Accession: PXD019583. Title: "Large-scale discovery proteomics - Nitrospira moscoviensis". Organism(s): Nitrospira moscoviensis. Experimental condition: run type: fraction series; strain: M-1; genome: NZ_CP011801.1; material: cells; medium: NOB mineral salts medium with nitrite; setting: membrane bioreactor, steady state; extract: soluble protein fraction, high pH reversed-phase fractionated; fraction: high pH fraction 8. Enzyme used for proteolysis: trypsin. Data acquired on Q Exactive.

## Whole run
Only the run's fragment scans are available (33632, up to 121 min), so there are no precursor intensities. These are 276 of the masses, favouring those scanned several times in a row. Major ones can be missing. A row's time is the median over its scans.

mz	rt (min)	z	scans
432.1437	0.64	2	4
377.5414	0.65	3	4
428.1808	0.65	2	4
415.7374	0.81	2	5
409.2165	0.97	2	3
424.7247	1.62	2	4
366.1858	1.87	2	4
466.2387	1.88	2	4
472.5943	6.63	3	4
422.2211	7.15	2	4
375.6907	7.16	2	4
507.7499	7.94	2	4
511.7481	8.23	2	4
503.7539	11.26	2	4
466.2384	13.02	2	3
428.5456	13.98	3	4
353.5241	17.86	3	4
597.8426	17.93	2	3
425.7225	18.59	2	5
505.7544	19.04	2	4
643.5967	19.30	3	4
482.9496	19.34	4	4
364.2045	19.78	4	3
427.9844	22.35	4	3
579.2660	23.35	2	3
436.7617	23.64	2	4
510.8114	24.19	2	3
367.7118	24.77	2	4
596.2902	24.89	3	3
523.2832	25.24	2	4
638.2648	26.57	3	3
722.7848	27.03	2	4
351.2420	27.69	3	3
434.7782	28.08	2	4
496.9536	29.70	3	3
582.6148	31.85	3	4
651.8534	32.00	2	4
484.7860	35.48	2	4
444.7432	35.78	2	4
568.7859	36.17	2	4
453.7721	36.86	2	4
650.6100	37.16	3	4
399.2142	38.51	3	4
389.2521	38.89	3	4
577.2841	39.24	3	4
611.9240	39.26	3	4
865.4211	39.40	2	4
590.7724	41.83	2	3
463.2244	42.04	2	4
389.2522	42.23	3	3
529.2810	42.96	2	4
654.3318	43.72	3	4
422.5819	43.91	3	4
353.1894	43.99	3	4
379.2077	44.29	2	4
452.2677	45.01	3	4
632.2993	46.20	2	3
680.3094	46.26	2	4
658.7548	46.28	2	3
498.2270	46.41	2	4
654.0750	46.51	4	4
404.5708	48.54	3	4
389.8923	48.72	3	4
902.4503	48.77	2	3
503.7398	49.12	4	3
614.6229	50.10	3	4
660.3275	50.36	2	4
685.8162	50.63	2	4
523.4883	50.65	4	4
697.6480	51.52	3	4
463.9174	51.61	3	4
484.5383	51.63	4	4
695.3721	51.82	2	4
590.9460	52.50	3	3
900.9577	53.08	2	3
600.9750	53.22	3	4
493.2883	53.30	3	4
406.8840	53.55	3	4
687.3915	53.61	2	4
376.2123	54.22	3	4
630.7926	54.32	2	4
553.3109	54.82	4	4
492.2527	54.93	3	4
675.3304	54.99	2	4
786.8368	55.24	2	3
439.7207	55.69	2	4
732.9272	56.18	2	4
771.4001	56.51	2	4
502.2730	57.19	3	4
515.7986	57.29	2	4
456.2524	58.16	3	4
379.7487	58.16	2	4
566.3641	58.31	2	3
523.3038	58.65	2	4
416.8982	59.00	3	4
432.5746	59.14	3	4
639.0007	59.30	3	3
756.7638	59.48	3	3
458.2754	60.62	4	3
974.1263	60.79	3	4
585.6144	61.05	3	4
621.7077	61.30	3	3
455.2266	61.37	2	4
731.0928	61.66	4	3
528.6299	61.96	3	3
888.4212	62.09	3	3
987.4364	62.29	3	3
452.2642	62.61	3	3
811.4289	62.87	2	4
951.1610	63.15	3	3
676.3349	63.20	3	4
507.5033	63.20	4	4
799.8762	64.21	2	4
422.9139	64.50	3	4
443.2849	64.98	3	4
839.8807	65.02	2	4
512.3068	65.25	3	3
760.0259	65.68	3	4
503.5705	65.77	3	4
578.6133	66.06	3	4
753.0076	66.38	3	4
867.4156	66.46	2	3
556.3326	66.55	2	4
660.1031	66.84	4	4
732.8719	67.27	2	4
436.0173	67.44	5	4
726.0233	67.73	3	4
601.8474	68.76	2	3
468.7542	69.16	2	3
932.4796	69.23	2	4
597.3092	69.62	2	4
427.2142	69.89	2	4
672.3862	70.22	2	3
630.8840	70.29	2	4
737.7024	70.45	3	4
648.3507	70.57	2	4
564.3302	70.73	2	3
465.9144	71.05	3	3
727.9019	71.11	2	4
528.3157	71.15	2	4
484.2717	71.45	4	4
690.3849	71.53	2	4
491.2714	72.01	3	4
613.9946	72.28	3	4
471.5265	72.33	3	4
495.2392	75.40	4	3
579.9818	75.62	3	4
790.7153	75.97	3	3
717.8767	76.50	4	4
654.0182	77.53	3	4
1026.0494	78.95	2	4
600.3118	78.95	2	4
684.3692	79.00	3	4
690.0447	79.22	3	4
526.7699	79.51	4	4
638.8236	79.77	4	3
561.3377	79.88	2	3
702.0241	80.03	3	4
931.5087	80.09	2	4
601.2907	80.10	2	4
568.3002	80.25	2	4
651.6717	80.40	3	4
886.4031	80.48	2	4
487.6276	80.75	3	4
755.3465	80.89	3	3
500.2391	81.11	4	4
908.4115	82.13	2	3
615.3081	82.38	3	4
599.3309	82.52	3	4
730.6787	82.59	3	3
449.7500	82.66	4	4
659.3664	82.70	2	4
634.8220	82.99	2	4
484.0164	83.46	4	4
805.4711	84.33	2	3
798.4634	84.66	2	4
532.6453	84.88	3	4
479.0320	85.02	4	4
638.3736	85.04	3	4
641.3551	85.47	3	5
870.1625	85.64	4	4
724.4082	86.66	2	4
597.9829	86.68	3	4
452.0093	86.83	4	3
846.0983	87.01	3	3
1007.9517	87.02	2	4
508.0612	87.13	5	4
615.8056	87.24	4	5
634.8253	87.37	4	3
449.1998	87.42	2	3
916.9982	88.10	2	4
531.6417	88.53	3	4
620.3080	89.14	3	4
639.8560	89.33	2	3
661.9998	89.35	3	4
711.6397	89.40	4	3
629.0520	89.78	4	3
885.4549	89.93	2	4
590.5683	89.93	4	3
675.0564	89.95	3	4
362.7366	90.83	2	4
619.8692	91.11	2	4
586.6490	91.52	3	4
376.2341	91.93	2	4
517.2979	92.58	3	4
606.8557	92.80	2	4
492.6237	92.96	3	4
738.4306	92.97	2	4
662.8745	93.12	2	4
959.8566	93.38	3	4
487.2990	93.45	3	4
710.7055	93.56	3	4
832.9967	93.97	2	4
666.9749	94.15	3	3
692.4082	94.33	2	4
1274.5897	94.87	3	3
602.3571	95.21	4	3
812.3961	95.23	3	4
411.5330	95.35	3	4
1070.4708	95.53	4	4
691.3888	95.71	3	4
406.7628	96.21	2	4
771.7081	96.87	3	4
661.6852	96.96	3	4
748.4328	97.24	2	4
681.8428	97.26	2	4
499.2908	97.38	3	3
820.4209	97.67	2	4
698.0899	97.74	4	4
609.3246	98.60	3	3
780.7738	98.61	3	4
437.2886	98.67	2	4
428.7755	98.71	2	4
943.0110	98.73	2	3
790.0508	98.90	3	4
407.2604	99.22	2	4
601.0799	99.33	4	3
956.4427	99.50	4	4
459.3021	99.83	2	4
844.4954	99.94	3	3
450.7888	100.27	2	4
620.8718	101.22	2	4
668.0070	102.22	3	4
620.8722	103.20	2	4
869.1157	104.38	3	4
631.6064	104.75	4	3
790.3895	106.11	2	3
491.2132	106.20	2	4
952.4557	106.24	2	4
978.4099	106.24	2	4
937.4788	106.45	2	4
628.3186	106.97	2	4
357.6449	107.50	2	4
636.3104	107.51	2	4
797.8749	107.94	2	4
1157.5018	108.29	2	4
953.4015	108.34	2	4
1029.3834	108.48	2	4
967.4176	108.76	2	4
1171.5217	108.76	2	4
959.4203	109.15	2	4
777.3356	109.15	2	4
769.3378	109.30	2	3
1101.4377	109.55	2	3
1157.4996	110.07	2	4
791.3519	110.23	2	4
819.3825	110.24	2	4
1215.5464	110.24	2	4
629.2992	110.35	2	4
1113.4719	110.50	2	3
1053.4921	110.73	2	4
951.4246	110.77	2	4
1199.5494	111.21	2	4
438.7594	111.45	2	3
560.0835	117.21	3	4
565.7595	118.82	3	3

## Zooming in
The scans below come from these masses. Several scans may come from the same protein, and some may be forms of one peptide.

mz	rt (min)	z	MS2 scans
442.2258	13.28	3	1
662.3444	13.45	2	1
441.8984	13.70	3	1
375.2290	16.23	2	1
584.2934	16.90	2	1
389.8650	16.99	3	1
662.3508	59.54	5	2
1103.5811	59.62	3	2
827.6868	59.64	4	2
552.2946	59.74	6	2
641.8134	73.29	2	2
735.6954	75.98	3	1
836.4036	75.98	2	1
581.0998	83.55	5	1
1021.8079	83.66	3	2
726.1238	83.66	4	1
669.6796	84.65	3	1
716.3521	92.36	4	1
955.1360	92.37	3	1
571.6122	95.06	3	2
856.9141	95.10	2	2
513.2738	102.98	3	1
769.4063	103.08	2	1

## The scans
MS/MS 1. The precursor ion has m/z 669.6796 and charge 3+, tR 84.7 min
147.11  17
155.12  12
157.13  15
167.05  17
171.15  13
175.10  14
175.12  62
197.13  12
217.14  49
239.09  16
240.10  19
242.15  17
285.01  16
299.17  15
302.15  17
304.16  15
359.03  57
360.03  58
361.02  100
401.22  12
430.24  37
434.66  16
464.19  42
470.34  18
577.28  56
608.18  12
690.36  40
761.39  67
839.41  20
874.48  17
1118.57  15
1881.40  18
Identified fragments:
mz,ion
175.12,y1
197.13,b2-CH4SO
304.16,y2
464.19,y3
577.28,y4
690.36,y5
761.39,y6
874.48,y7
Leading candidate: M[+15.9949]IGVSNVSAEQLALLC[+57.0215]ER isolated at M+1
Reliability: 85%
Competing matches: none in contention

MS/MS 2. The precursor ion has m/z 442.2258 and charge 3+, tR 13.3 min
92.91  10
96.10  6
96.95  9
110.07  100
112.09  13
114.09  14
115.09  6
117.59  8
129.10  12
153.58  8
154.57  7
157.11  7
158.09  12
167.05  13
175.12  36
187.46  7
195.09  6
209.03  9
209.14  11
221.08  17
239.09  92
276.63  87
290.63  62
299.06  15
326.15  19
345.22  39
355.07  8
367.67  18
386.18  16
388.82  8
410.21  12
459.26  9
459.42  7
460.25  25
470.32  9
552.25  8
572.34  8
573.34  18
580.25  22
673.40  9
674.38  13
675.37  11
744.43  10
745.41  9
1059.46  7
Identified fragments:
mz,ion
110.07,H immonium
112.09,R-NH3 immonium
157.11,y1-H2O
158.09,y1-NH3
175.12,y1
195.09,int GH
290.63,b5++
326.15,b6++
345.22,y3
367.67,b7-H2O++
386.18,b3
460.25,y4
573.34,y5
580.25,b5
674.38,y6
745.41,y7
Leading candidate: RNDGHATIN[+0.9840]GLR
Reliability: 99%
Competing matches: none in contention

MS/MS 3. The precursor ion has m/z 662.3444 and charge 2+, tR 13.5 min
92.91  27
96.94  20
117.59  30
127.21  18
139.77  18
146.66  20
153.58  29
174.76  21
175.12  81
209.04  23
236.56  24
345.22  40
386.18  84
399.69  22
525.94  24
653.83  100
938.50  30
Relative to scan 2, this peptide measures about 0.98 Da lighter. Recurring here: that scan's b3, y1 and y3.
Identified fragments:
mz,ion
175.12,y1
345.22,y3
386.18,b3
653.83,prec-NH3++
938.50,y9
Leading candidate: RNDGHATINGLR
Reliability: 90%
Competing matches: none in contention

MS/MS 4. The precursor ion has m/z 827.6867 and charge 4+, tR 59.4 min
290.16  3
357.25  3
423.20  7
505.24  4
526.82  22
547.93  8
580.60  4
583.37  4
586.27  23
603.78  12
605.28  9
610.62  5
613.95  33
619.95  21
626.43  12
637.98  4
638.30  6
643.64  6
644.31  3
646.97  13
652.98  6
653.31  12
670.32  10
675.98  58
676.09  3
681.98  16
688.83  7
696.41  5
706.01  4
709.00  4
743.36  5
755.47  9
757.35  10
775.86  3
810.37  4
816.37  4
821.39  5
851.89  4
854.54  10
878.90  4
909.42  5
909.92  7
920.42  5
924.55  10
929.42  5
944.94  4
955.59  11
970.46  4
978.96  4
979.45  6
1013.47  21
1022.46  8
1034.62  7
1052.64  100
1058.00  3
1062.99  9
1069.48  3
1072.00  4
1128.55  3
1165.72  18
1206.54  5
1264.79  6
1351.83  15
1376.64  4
Identified fragments:
mz,ion
290.16,b3-H2O
357.25,y3
423.20,b4
505.24,b14+++
526.82,y9++
547.93,b15+++
583.37,y10++
586.27,b16+++
603.78,b11++
619.95,b17+++
626.43,y5
652.98,b18+++
653.31,b18+++ M+1
681.98,b19+++
688.83,b13++
755.47,y6
757.35,b14++
821.39,b15++
854.54,y7
878.90,b16++
920.42,b17-H2O++
929.42,b17++
955.59,y8
978.96,b18++
979.45,b18++ M+1
1013.47,b19-H2O++
1022.46,b19++
1034.62,y9-H2O
1052.64,y9
1062.99,b20-H2O++
1072.00,b20++
1128.55,b21++
1165.72,y10
1206.54,b11
1264.79,y11
1351.83,y12
1376.64,b13
Leading candidate: HAVDQERPSADLGHQDTVSVLPTVELRPIK
Reliability: 99%
Competing matches: none in contention

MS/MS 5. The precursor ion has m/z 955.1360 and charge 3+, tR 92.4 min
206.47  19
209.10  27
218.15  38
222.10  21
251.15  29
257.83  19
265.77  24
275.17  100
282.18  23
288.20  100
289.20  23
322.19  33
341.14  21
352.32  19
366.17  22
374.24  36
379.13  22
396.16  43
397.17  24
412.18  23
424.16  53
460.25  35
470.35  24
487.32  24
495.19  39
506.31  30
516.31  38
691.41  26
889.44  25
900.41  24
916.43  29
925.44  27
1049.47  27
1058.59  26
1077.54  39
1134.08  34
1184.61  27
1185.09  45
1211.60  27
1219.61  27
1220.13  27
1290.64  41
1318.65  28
Identified fragments:
mz,ion
218.15,y2
275.17,y3
374.24,y4
396.16,a4
424.16,b4
487.32,y5
495.19,b5
691.41,y7
916.43,b17-H2O++
1219.61,y23++
Leading candidate: NDGHATINGLRVDDWNASSFGFLVGAK isolated at M+2
Reliability: 60%
Competing matches: NDGHATIN[+0.9840]GLRVDDWNASSFGFLVGAK isolated at M+1 - 20%; NDGHATINGLRVDDWN[+0.9840]ASSFGFLVGAK isolated at M+1 - 10%
The 1 Da shift has two readings: isotope or deamidation.

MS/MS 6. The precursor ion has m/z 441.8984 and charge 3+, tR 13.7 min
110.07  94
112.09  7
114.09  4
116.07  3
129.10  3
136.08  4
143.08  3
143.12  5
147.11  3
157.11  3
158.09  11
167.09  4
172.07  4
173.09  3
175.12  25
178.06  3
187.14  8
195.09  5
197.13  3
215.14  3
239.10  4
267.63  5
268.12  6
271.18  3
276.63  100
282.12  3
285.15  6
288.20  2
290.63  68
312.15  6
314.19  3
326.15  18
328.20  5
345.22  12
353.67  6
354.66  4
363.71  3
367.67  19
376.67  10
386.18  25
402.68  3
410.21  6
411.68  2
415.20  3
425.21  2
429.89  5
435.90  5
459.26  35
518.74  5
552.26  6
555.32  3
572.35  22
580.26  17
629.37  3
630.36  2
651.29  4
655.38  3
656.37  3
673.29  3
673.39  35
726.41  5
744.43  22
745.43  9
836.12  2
Same neutral mass as scan 3, at another charge and at about the same time. The peaks in common include scan 3's b3, y1 and y3.
Identified fragments:
mz,ion
110.07,H immonium
112.09,R-NH3 immonium
157.11,y1-H2O
158.09,y1-NH3
167.09,int GH-CO
172.07,int NG
173.09,int AT
175.12,y1
187.14,int TI-CO
195.09,int GH
197.13,int TI-H2O
215.14,int TI
271.18,y2-NH3
282.12,b5-NH3++
285.15,int ING
288.20,y2
290.63,b5++
326.15,b6++
328.20,y3-NH3
345.22,y3
363.71,y7-H2O++
367.67,b7-H2O++
376.67,b7++
386.18,b3
435.90,prec-H2O+++
459.26,y4
518.74,b10++
552.26,a5
555.32,y5-NH3
572.35,y5
580.26,b5
651.29,b6
655.38,y6-H2O
656.37,y6-NH3
673.39,y6
726.41,y7-H2O
744.43,y7
Leading candidate: RNDGHATINGLR
Reliability: 99%
Competing matches: none in contention

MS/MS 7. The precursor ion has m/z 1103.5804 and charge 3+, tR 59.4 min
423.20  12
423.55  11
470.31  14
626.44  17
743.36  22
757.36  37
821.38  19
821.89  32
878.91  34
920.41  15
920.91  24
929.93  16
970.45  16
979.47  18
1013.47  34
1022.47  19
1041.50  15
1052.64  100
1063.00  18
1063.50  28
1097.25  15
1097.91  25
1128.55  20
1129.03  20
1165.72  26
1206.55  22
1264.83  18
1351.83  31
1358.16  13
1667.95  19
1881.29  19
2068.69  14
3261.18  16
Identified fragments:
mz,ion
423.20,b4
626.44,y5
757.36,b14++
821.38,b15++
821.89,b15++ M+1
878.91,b16++
920.41,b17-H2O++
920.91,b17-NH3++
970.45,b18-NH3++
1013.47,b19-H2O++
1022.47,b19++
1052.64,y9
1063.00,b20-H2O++
1063.50,b20-NH3++
1097.25,prec-H2O+++
1128.55,b21++
1165.72,y10
1206.55,b11
1351.83,y12
Leading candidate: HAVDQERPSADLGHQDTVSVLPTVELRPIK isolated at M+1
Reliability: 90%
Competing matches: none in contention

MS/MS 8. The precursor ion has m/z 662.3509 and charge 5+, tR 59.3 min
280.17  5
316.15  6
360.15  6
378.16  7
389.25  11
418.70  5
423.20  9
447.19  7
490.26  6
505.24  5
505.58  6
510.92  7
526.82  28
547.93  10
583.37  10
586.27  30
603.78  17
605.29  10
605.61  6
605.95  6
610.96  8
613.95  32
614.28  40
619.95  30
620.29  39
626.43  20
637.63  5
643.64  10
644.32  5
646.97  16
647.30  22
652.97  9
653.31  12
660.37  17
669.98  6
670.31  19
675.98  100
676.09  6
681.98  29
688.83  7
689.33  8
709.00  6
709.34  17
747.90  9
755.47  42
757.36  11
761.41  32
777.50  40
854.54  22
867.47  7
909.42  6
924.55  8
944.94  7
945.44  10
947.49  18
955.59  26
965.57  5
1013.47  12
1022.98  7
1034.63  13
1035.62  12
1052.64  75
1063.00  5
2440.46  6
Same neutral mass as scan 4, in a different charge state and at about the same time. Recurring here: scan 4's b19+++, y5, y6, y7, y8, y9, y9++ and y10++.
Identified fragments:
mz,ion
316.15,int DTV
389.25,y10+++
418.70,b7++
423.20,b4
505.24,b14+++
505.58,b14+++ M+1
526.82,y9++
547.93,b15+++
583.37,y10++
586.27,b16+++
603.78,b11++
619.95,b17+++
620.29,b17+++ M+1
626.43,y5
652.97,b18+++
681.98,b19+++
688.83,b13++
689.33,b13++ M+1
755.47,y6
757.36,b14++
854.54,y7
955.59,y8
1013.47,b19-H2O++
1034.63,y9-H2O
1035.62,y9-NH3
1052.64,y9
1063.00,b20-H2O++
Leading candidate: HAVDQERPSADLGHQDTVSVLPTVELRPIK
Reliability: 99%
Competing matches: none in contention

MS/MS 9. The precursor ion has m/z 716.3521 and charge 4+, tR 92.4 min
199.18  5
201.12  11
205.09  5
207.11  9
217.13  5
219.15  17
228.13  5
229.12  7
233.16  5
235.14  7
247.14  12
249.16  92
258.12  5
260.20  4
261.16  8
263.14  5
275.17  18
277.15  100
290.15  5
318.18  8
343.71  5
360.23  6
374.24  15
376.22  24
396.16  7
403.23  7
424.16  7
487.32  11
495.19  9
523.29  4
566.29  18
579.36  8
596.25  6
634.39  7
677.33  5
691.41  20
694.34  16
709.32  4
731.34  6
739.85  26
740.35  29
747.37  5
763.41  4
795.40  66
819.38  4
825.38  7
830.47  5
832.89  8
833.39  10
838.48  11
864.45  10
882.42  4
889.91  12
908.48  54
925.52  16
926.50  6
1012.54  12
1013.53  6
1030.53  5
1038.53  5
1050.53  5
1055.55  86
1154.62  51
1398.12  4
Identified fragments:
mz,ion
201.12,y2-NH3
228.13,int VGA
275.17,y3
318.18,int GFL
360.23,int FLV
374.24,y4
396.16,a4
424.16,b4
487.32,y5
495.19,b5
566.29,b11-H2O++
596.25,b6
634.39,y6
691.41,y7
709.32,b7
731.34,b14-NH3++
739.85,b14++
740.35,b14++ M+1
832.89,b15++
833.39,b15++ M+1
838.48,y8
889.91,b16++
908.48,y9-NH3
925.52,y9
1012.54,y10
Leading candidate: NDGHATINGLRVDDWNASSFGFLVGAK isolated at M+1
Reliability: 99%
Competing matches: none in contention

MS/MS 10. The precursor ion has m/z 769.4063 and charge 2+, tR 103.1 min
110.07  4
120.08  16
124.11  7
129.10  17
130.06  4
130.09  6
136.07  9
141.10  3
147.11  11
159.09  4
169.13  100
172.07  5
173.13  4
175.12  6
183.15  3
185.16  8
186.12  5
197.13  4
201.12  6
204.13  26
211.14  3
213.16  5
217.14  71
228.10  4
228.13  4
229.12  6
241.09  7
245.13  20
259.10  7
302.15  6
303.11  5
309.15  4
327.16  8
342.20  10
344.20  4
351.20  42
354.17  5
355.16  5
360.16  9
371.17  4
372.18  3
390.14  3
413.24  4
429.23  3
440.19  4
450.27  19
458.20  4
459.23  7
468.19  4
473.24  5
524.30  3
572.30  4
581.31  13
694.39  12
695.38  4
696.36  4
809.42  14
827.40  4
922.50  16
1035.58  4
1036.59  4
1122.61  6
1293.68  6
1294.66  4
Identified fragments:
mz,ion
120.08,F immonium
129.10,y1-H2O
130.09,y1-NH3
147.11,y1
172.07,int GN
173.13,int SL-CO
186.12,y2-H2O
201.12,int SL
204.13,y2
217.14,a2
229.12,int LD
241.09,int GNS-H2O
245.13,b2
259.10,int GNS
302.15,b3
303.11,int MGN
342.20,int LLD
344.20,int LMV
351.20,y3
360.16,int DLM
372.18,int GNSL
390.14,int MGNS
429.23,int SLLD
450.27,y4
459.23,int DLMV
473.24,int LDLM
581.31,y5
694.39,y6
809.42,y7
827.40,b8-NH3
922.50,y8
1035.58,y9
1122.61,y10
1293.68,y12
Leading candidate: LMGNSLLDLMVFGK
Reliability: 99%
Competing matches: none in contention

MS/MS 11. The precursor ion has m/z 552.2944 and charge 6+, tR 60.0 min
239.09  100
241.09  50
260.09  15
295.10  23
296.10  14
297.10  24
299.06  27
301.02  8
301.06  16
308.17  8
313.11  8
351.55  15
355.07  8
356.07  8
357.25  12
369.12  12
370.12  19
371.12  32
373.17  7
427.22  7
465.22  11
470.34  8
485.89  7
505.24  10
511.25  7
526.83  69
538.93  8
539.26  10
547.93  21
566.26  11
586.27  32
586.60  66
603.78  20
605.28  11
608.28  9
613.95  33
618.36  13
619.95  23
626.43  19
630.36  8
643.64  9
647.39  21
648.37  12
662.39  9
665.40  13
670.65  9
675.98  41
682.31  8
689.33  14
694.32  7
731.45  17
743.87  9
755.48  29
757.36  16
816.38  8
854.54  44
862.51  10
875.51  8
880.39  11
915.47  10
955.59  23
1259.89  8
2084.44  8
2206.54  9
Identified fragments:
mz,ion
308.17,b3
351.55,y9+++
357.25,y3
427.22,int PTVE
505.24,b14+++
526.83,y9++
547.93,b15+++
586.27,b16+++
586.60,b16+++ M+1
603.78,b11++
619.95,b17+++
626.43,y5
755.48,y6
757.36,b14++
854.54,y7
955.59,y8
Leading candidate: HAVDQERPSADLGHQDTVSVLPTVELRPIK isolated at M+1
Reliability: 90%
Competing matches: none in contention

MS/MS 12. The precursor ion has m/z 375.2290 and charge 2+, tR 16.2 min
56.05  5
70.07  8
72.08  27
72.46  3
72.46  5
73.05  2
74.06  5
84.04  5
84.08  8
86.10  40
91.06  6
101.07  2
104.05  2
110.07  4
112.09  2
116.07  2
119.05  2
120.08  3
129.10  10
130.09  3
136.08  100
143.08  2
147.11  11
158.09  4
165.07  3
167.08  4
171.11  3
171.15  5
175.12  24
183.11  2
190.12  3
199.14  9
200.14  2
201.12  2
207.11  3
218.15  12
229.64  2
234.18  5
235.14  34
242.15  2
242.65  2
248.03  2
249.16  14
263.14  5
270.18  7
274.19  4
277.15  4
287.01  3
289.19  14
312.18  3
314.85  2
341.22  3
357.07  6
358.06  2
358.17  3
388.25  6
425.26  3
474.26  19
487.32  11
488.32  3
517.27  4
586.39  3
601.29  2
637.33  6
Identified fragments:
mz,ion
72.08,V immonium
84.08,K-NH3 immonium
129.10,y1-H2O
130.09,y1-NH3
136.08,Y immonium
143.08,int AA
147.11,y1
171.11,int VA
171.15,int VV-CO
199.14,int VV
200.14,y2-H2O
201.12,y2-NH3
218.15,y2
235.14,a2
242.15,int VAA
263.14,b2
270.18,int VVA
289.19,y3
341.22,int VVAA
388.25,y4
487.32,y5
586.39,y6
Leading candidate: YVVVAAK
Reliability: 99%
Competing matches: none in contention

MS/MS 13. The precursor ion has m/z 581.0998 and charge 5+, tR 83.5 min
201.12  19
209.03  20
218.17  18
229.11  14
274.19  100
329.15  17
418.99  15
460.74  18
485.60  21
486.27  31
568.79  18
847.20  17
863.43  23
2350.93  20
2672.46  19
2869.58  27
Identified fragments:
mz,ion
201.12,int SL
274.19,y2
460.74,b8++
486.27,y4
568.79,b10-H2O++
863.43,y7
Leading candidate: AHHILYQGFSLLTANRDVFTEPDVR isolated at M+2
Reliability: 50%
Competing matches: AHHILYQGFSLLTAN[+0.9840]RDVFTEPDVR isolated at M+1 - 10%
The 1 Da shift has two readings: isotope or deamidation.

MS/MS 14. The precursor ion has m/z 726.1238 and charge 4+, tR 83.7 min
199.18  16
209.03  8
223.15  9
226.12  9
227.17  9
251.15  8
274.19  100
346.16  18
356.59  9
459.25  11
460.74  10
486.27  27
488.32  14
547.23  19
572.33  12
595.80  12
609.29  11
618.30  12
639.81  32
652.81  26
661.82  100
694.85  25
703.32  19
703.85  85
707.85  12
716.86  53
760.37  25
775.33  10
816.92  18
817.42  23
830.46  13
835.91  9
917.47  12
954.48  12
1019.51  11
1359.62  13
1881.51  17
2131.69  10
Identified fragments:
mz,ion
274.19,y2
346.16,b3
459.25,b4
460.74,b8++
486.27,y4
572.33,b5
760.37,y13++
816.92,y14++
817.42,y14++ M+1
Leading candidate: AHHILYQGFSLLTANRDVFTEPDVR isolated at M+2
Reliability: 85%
Competing matches: none in contention

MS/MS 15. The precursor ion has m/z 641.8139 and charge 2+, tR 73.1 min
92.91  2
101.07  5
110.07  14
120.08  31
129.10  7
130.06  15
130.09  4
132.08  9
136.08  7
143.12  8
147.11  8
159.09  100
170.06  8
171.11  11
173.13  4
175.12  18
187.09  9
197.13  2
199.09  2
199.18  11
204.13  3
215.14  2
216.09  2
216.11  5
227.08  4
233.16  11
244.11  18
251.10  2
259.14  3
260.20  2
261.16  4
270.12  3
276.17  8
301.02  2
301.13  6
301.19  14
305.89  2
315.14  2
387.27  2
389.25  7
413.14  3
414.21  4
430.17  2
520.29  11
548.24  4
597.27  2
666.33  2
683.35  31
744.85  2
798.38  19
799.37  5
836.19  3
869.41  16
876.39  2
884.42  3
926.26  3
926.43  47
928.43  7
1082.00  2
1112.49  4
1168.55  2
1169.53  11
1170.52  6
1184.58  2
Identified fragments:
mz,ion
136.08,Y immonium
143.12,a2
159.09,W immonium
171.11,b2
175.12,y1
197.13,int LT-H2O
215.14,int LT
216.11,int GW-CO
244.11,int GW
259.14,y2-NH3
276.17,y2
301.13,int GWG
315.14,int WGA
389.25,y3
414.21,b4
430.17,int WGAD
520.29,y4
666.33,y5-NH3
683.35,y5
798.38,y6
869.41,y7
926.43,y8
1169.53,y10
Leading candidate: LGWGADYMLTR
Reliability: 99%
Competing matches: none in contention

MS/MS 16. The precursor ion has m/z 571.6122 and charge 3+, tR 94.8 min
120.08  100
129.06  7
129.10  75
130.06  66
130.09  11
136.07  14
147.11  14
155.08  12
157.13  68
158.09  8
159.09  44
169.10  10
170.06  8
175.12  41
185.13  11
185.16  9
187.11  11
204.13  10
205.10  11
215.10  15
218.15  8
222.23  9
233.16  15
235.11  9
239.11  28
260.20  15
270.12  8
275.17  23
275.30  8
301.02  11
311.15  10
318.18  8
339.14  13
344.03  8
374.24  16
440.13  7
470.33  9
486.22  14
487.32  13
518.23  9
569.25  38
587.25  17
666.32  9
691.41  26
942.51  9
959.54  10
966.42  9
Identified fragments:
mz,ion
120.08,F immonium
129.10,y1-H2O
130.09,y1-NH3
147.11,y1
159.09,W immonium
187.11,a2
215.10,b2
218.15,y2
275.17,y3
318.18,int GFL
374.24,y4
487.32,y5
691.41,y7
Leading candidate: VDDWNASSFGFLVGAK
Reliability: 90%
Competing matches: none in contention

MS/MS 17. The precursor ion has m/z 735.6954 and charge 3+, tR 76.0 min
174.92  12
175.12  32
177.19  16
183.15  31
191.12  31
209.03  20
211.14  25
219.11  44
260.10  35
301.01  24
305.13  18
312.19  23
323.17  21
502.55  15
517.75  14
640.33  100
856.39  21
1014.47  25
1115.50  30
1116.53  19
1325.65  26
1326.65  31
Identified fragments:
mz,ion
183.15,int LP-CO
191.12,a2
211.14,int LP
219.11,b2
260.10,int MQ
312.19,int PLT
640.33,y5
856.39,y7
1014.47,y9
1115.50,y10
1325.65,y12
1326.65,y12 M+1
Leading candidate: FAMQVGMLPLTGTTDPQHMK isolated at M+2
Reliability: 90%
Competing matches: none in contention

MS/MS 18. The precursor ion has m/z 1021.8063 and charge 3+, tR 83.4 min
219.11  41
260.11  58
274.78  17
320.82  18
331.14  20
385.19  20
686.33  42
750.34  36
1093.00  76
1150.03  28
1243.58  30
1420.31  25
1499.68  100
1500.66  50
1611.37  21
Identified fragments:
mz,ion
219.11,b2
260.11,int MQ
750.34,y12++
1093.00,y19++
1243.58,y22++
1499.68,y12
Leading candidate: FAMQVGMLPLTGTTDPQHMKEDLEC[+57.0215]GR isolated at M+1
Reliability: 60%
Competing matches: none in contention

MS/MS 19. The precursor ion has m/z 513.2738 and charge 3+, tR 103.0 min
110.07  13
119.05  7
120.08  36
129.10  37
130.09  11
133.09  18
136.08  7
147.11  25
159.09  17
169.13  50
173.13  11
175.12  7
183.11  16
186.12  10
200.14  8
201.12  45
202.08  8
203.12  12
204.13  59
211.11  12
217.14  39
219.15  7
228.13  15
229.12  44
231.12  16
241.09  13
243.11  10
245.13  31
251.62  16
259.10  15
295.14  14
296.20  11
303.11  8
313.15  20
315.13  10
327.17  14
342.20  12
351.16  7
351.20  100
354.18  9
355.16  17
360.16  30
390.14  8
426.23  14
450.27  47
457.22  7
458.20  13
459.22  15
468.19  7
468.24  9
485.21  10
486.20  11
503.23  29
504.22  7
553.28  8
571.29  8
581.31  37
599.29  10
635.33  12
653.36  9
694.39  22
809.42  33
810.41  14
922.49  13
Same neutral mass as scan 10, in a different charge state and at about the same time. Recurring here: that scan's y1, y2, y3, y4, y5, y6, y7 and y8.
Identified fragments:
mz,ion
120.08,F immonium
129.10,y1-H2O
130.09,y1-NH3
147.11,y1
173.13,int SL-CO
183.11,int SL-H2O
186.12,y2-H2O
201.12,int SL
202.08,int NS
203.12,int MV-CO
204.13,y2
217.14,a2
229.12,int LD
231.12,int MV
241.09,int GNS-H2O
245.13,b2
259.10,int GNS
303.11,int MGN
342.20,int LLD
351.20,y3
360.16,int DLM
390.14,int MGNS
450.27,y4
485.21,b5-H2O
486.20,b5-NH3
503.23,b5
581.31,y5
599.29,b6-NH3
694.39,y6
809.42,y7
922.49,y8
Leading candidate: LMGNSLLDLMVFGK
Reliability: 99%
Competing matches: none in contention

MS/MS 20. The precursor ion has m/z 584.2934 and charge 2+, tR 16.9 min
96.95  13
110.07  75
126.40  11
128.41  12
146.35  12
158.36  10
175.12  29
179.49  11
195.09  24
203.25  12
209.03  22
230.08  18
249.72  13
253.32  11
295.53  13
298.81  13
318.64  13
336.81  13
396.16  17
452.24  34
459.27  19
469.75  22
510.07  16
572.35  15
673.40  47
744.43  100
Against scan 6, the neutral mass is about 156.10 Da lighter. Shared peaks include scan 6's y1, y4, y5, y6 and y7. Shifted by that mass: that scan's b3 to 230.08 (b2 here).
Identified fragments:
mz,ion
110.07,H immonium
175.12,y1
195.09,int GH
230.08,b2
459.27,y4
469.75,y9++
572.35,y5
673.40,y6
744.43,y7
Leading candidate: NDGHATINGLR
Reliability: 99%
Competing matches: none in contention

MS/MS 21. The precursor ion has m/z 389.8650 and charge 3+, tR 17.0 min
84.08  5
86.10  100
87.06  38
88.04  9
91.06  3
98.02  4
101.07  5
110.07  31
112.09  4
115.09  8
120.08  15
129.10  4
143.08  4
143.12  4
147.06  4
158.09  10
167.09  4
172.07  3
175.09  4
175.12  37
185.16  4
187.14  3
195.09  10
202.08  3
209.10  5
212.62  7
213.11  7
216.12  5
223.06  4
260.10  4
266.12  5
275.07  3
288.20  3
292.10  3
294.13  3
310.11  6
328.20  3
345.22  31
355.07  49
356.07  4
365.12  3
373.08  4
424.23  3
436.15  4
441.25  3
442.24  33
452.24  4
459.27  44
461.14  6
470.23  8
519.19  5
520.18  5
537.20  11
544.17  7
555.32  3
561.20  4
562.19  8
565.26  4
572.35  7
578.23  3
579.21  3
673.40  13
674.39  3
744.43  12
Same neutral mass as scan 20, at another charge and at about the same time. Shared peaks include that scan's y1, y4, y5, y6 and y7.
Identified fragments:
mz,ion
86.10,L/I immonium
87.06,a1
88.04,D immonium
110.07,H immonium
112.09,R-NH3 immonium
158.09,y1-NH3
167.09,int GH-CO
172.07,int NG
175.12,y1
195.09,int GH
202.08,a2
209.10,int HA
266.12,int GHA
288.20,y2
310.11,int DGH
328.20,y3-NH3
345.22,y3
441.25,y8++
442.24,y4-NH3
459.27,y4
555.32,y5-NH3
572.35,y5
578.23,b6-H2O
579.21,b6-NH3
673.40,y6
744.43,y7
Leading candidate: NDGHATINGLR
Reliability: 99%
Competing matches: none in contention

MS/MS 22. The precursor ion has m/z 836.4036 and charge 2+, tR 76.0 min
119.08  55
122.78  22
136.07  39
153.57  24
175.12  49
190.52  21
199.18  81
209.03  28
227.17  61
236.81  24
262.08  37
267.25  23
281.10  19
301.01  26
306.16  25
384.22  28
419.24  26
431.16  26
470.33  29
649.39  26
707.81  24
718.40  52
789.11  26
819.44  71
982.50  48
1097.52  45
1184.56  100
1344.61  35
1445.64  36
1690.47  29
Identified fragments:
mz,ion
136.07,Y immonium
175.12,y1
199.18,a2
227.17,b2
262.08,int TC[+57.0215]
306.16,y2
419.24,y3
718.40,y6
819.44,y7
982.50,y8
1097.52,y9
1184.56,y10
1344.61,y11
1445.64,y12
Leading candidate: LLTC[+57.0215]SDYTGLEIMR
Reliability: 99%
Competing matches: none in contention

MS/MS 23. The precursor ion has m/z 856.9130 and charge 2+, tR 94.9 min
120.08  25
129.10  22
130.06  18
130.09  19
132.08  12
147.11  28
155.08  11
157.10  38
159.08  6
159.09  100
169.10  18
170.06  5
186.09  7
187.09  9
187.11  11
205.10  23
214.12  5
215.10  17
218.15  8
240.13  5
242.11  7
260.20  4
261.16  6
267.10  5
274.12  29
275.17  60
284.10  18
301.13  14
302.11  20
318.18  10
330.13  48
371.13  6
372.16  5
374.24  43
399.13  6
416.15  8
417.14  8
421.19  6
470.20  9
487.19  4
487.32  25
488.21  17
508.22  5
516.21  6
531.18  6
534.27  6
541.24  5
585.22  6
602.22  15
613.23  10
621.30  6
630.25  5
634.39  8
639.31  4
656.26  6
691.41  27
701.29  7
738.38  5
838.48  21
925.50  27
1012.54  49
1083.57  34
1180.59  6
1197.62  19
The same neutral mass as scan 16, in a different charge state and at about the same time. The peaks in common include scan 16's b2, y1, y2, y3, y4, y5 and y7.
Identified fragments:
mz,ion
120.08,F immonium
129.10,y1-H2O
130.09,y1-NH3
147.11,y1
157.10,int VG
159.08,int AS
159.09,W immonium
186.09,int NA
187.11,a2
215.10,b2
218.15,y2
261.16,int FL
274.12,int DW-CO
275.17,y3
301.13,int WN
302.11,int DW
318.18,int GFL
330.13,b3
372.16,int WNA
374.24,y4
416.15,int DWN
487.19,int DWNA
487.32,y5
488.21,a4
516.21,b4
531.18,int DDWN
613.23,b5-NH3
630.25,b5
634.39,y6
691.41,y7
701.29,b6
838.48,y8
925.50,y9
1012.54,y10
1083.57,y11
1180.59,y12-NH3
1197.62,y12
Leading candidate: VDDWNASSFGFLVGAK
Reliability: 99%
Competing matches: none in contention

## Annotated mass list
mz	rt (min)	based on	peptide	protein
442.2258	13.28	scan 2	RNDGHATIN[+0.9840]GLR	Outer membrane protein beta-barrel domain-containing protein (A0A0K2G798)
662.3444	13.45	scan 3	RNDGHATINGLR	Outer membrane protein beta-barrel domain-containing protein (A0A0K2G798)
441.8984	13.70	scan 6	RNDGHATINGLR	Outer membrane protein beta-barrel domain-containing protein (A0A0K2G798)
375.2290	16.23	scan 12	YVVVAAK	sdhA or nadB
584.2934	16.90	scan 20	NDGHATINGLR	Outer membrane protein beta-barrel domain-containing protein (A0A0K2G798)
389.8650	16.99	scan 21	NDGHATINGLR	Outer membrane protein beta-barrel domain-containing protein (A0A0K2G798)
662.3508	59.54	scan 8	HAVDQERPSADLGHQDTVSVLPTVELRPIK	Outer membrane protein beta-barrel domain-containing protein (A0A0K2G798)
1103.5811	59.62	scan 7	HAVDQERPSADLGHQDTVSVLPTVELRPIK isolated at M+1	Outer membrane protein beta-barrel domain-containing protein (A0A0K2G798)
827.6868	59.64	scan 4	HAVDQERPSADLGHQDTVSVLPTVELRPIK	Outer membrane protein beta-barrel domain-containing protein (A0A0K2G798)
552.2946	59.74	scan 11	HAVDQERPSADLGHQDTVSVLPTVELRPIK isolated at M+1	Outer membrane protein beta-barrel domain-containing protein (A0A0K2G798)
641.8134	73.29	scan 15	LGWGADYMLTR	Outer membrane protein beta-barrel domain-containing protein (A0A0K2G798)
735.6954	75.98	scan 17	FAMQVGMLPLTGTTDPQHMK isolated at M+2	Putative 2,5-diketo-D-gluconic acid reductase (A0A0K2GC65)
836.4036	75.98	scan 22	LLTC[+57.0215]SDYTGLEIMR	sdhA or nadB
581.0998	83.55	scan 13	AHHILYQGFSLLTANRDVFTEPDVR isolated at M+2 (only a guess)	Putative 2,5-diketo-D-gluconic acid reductase (A0A0K2GC65), if the peptide is right
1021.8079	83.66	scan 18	FAMQVGMLPLTGTTDPQHMKEDLEC[+57.0215]GR isolated at M+1 (uncertain)	Putative 2,5-diketo-D-gluconic acid reductase (A0A0K2GC65), if the peptide is right
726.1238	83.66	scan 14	AHHILYQGFSLLTANRDVFTEPDVR isolated at M+2	Putative 2,5-diketo-D-gluconic acid reductase (A0A0K2GC65)
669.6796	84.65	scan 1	M[+15.9949]IGVSNVSAEQLALLC[+57.0215]ER isolated at M+1	Putative 2,5-diketo-D-gluconic acid reductase (A0A0K2GC65)
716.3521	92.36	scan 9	NDGHATINGLRVDDWNASSFGFLVGAK isolated at M+1	Outer membrane protein beta-barrel domain-containing protein (A0A0K2G798)
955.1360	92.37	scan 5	NDGHATINGLRVDDWNASSFGFLVGAK isolated at M+2 (uncertain)	Outer membrane protein beta-barrel domain-containing protein (A0A0K2G798)
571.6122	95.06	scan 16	VDDWNASSFGFLVGAK	Outer membrane protein beta-barrel domain-containing protein (A0A0K2G798)
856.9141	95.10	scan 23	VDDWNASSFGFLVGAK	Outer membrane protein beta-barrel domain-containing protein (A0A0K2G798)
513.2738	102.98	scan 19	LMGNSLLDLMVFGK	sdhA or nadB
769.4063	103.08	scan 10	LMGNSLLDLMVFGK	sdhA or nadB

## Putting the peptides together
- Scans 1, 14 and 17: 3 peptides of Putative 2,5-diketo-D-gluconic acid reductase (NITMOv2_2022, A0A0K2GC65). These scans cover residues 151-168, 196-220 and 237-256 of its 279 residues. Scans 13 and 18 may belong here too.
- Scans 2, 3, 4, 5, 6, 7, 8, 9, 11, 15, 16, 20, 21 and 23: 6 peptides of Outer membrane protein beta-barrel domain-containing protein (NITMOv2_0306, A0A0K2G798). These scans cover residues 96-125, 163-173 and 185-212 of its 215 residues.
- Scans 10, 12, 19 and 22: 3 peptides of Succinate dehydrogenase/fumarate reductase, flavoprotein subunit (sdhA or nadB, A0A0K2G833). These scans cover residues 202-215, 258-264 and 461-474 of its 527 residues.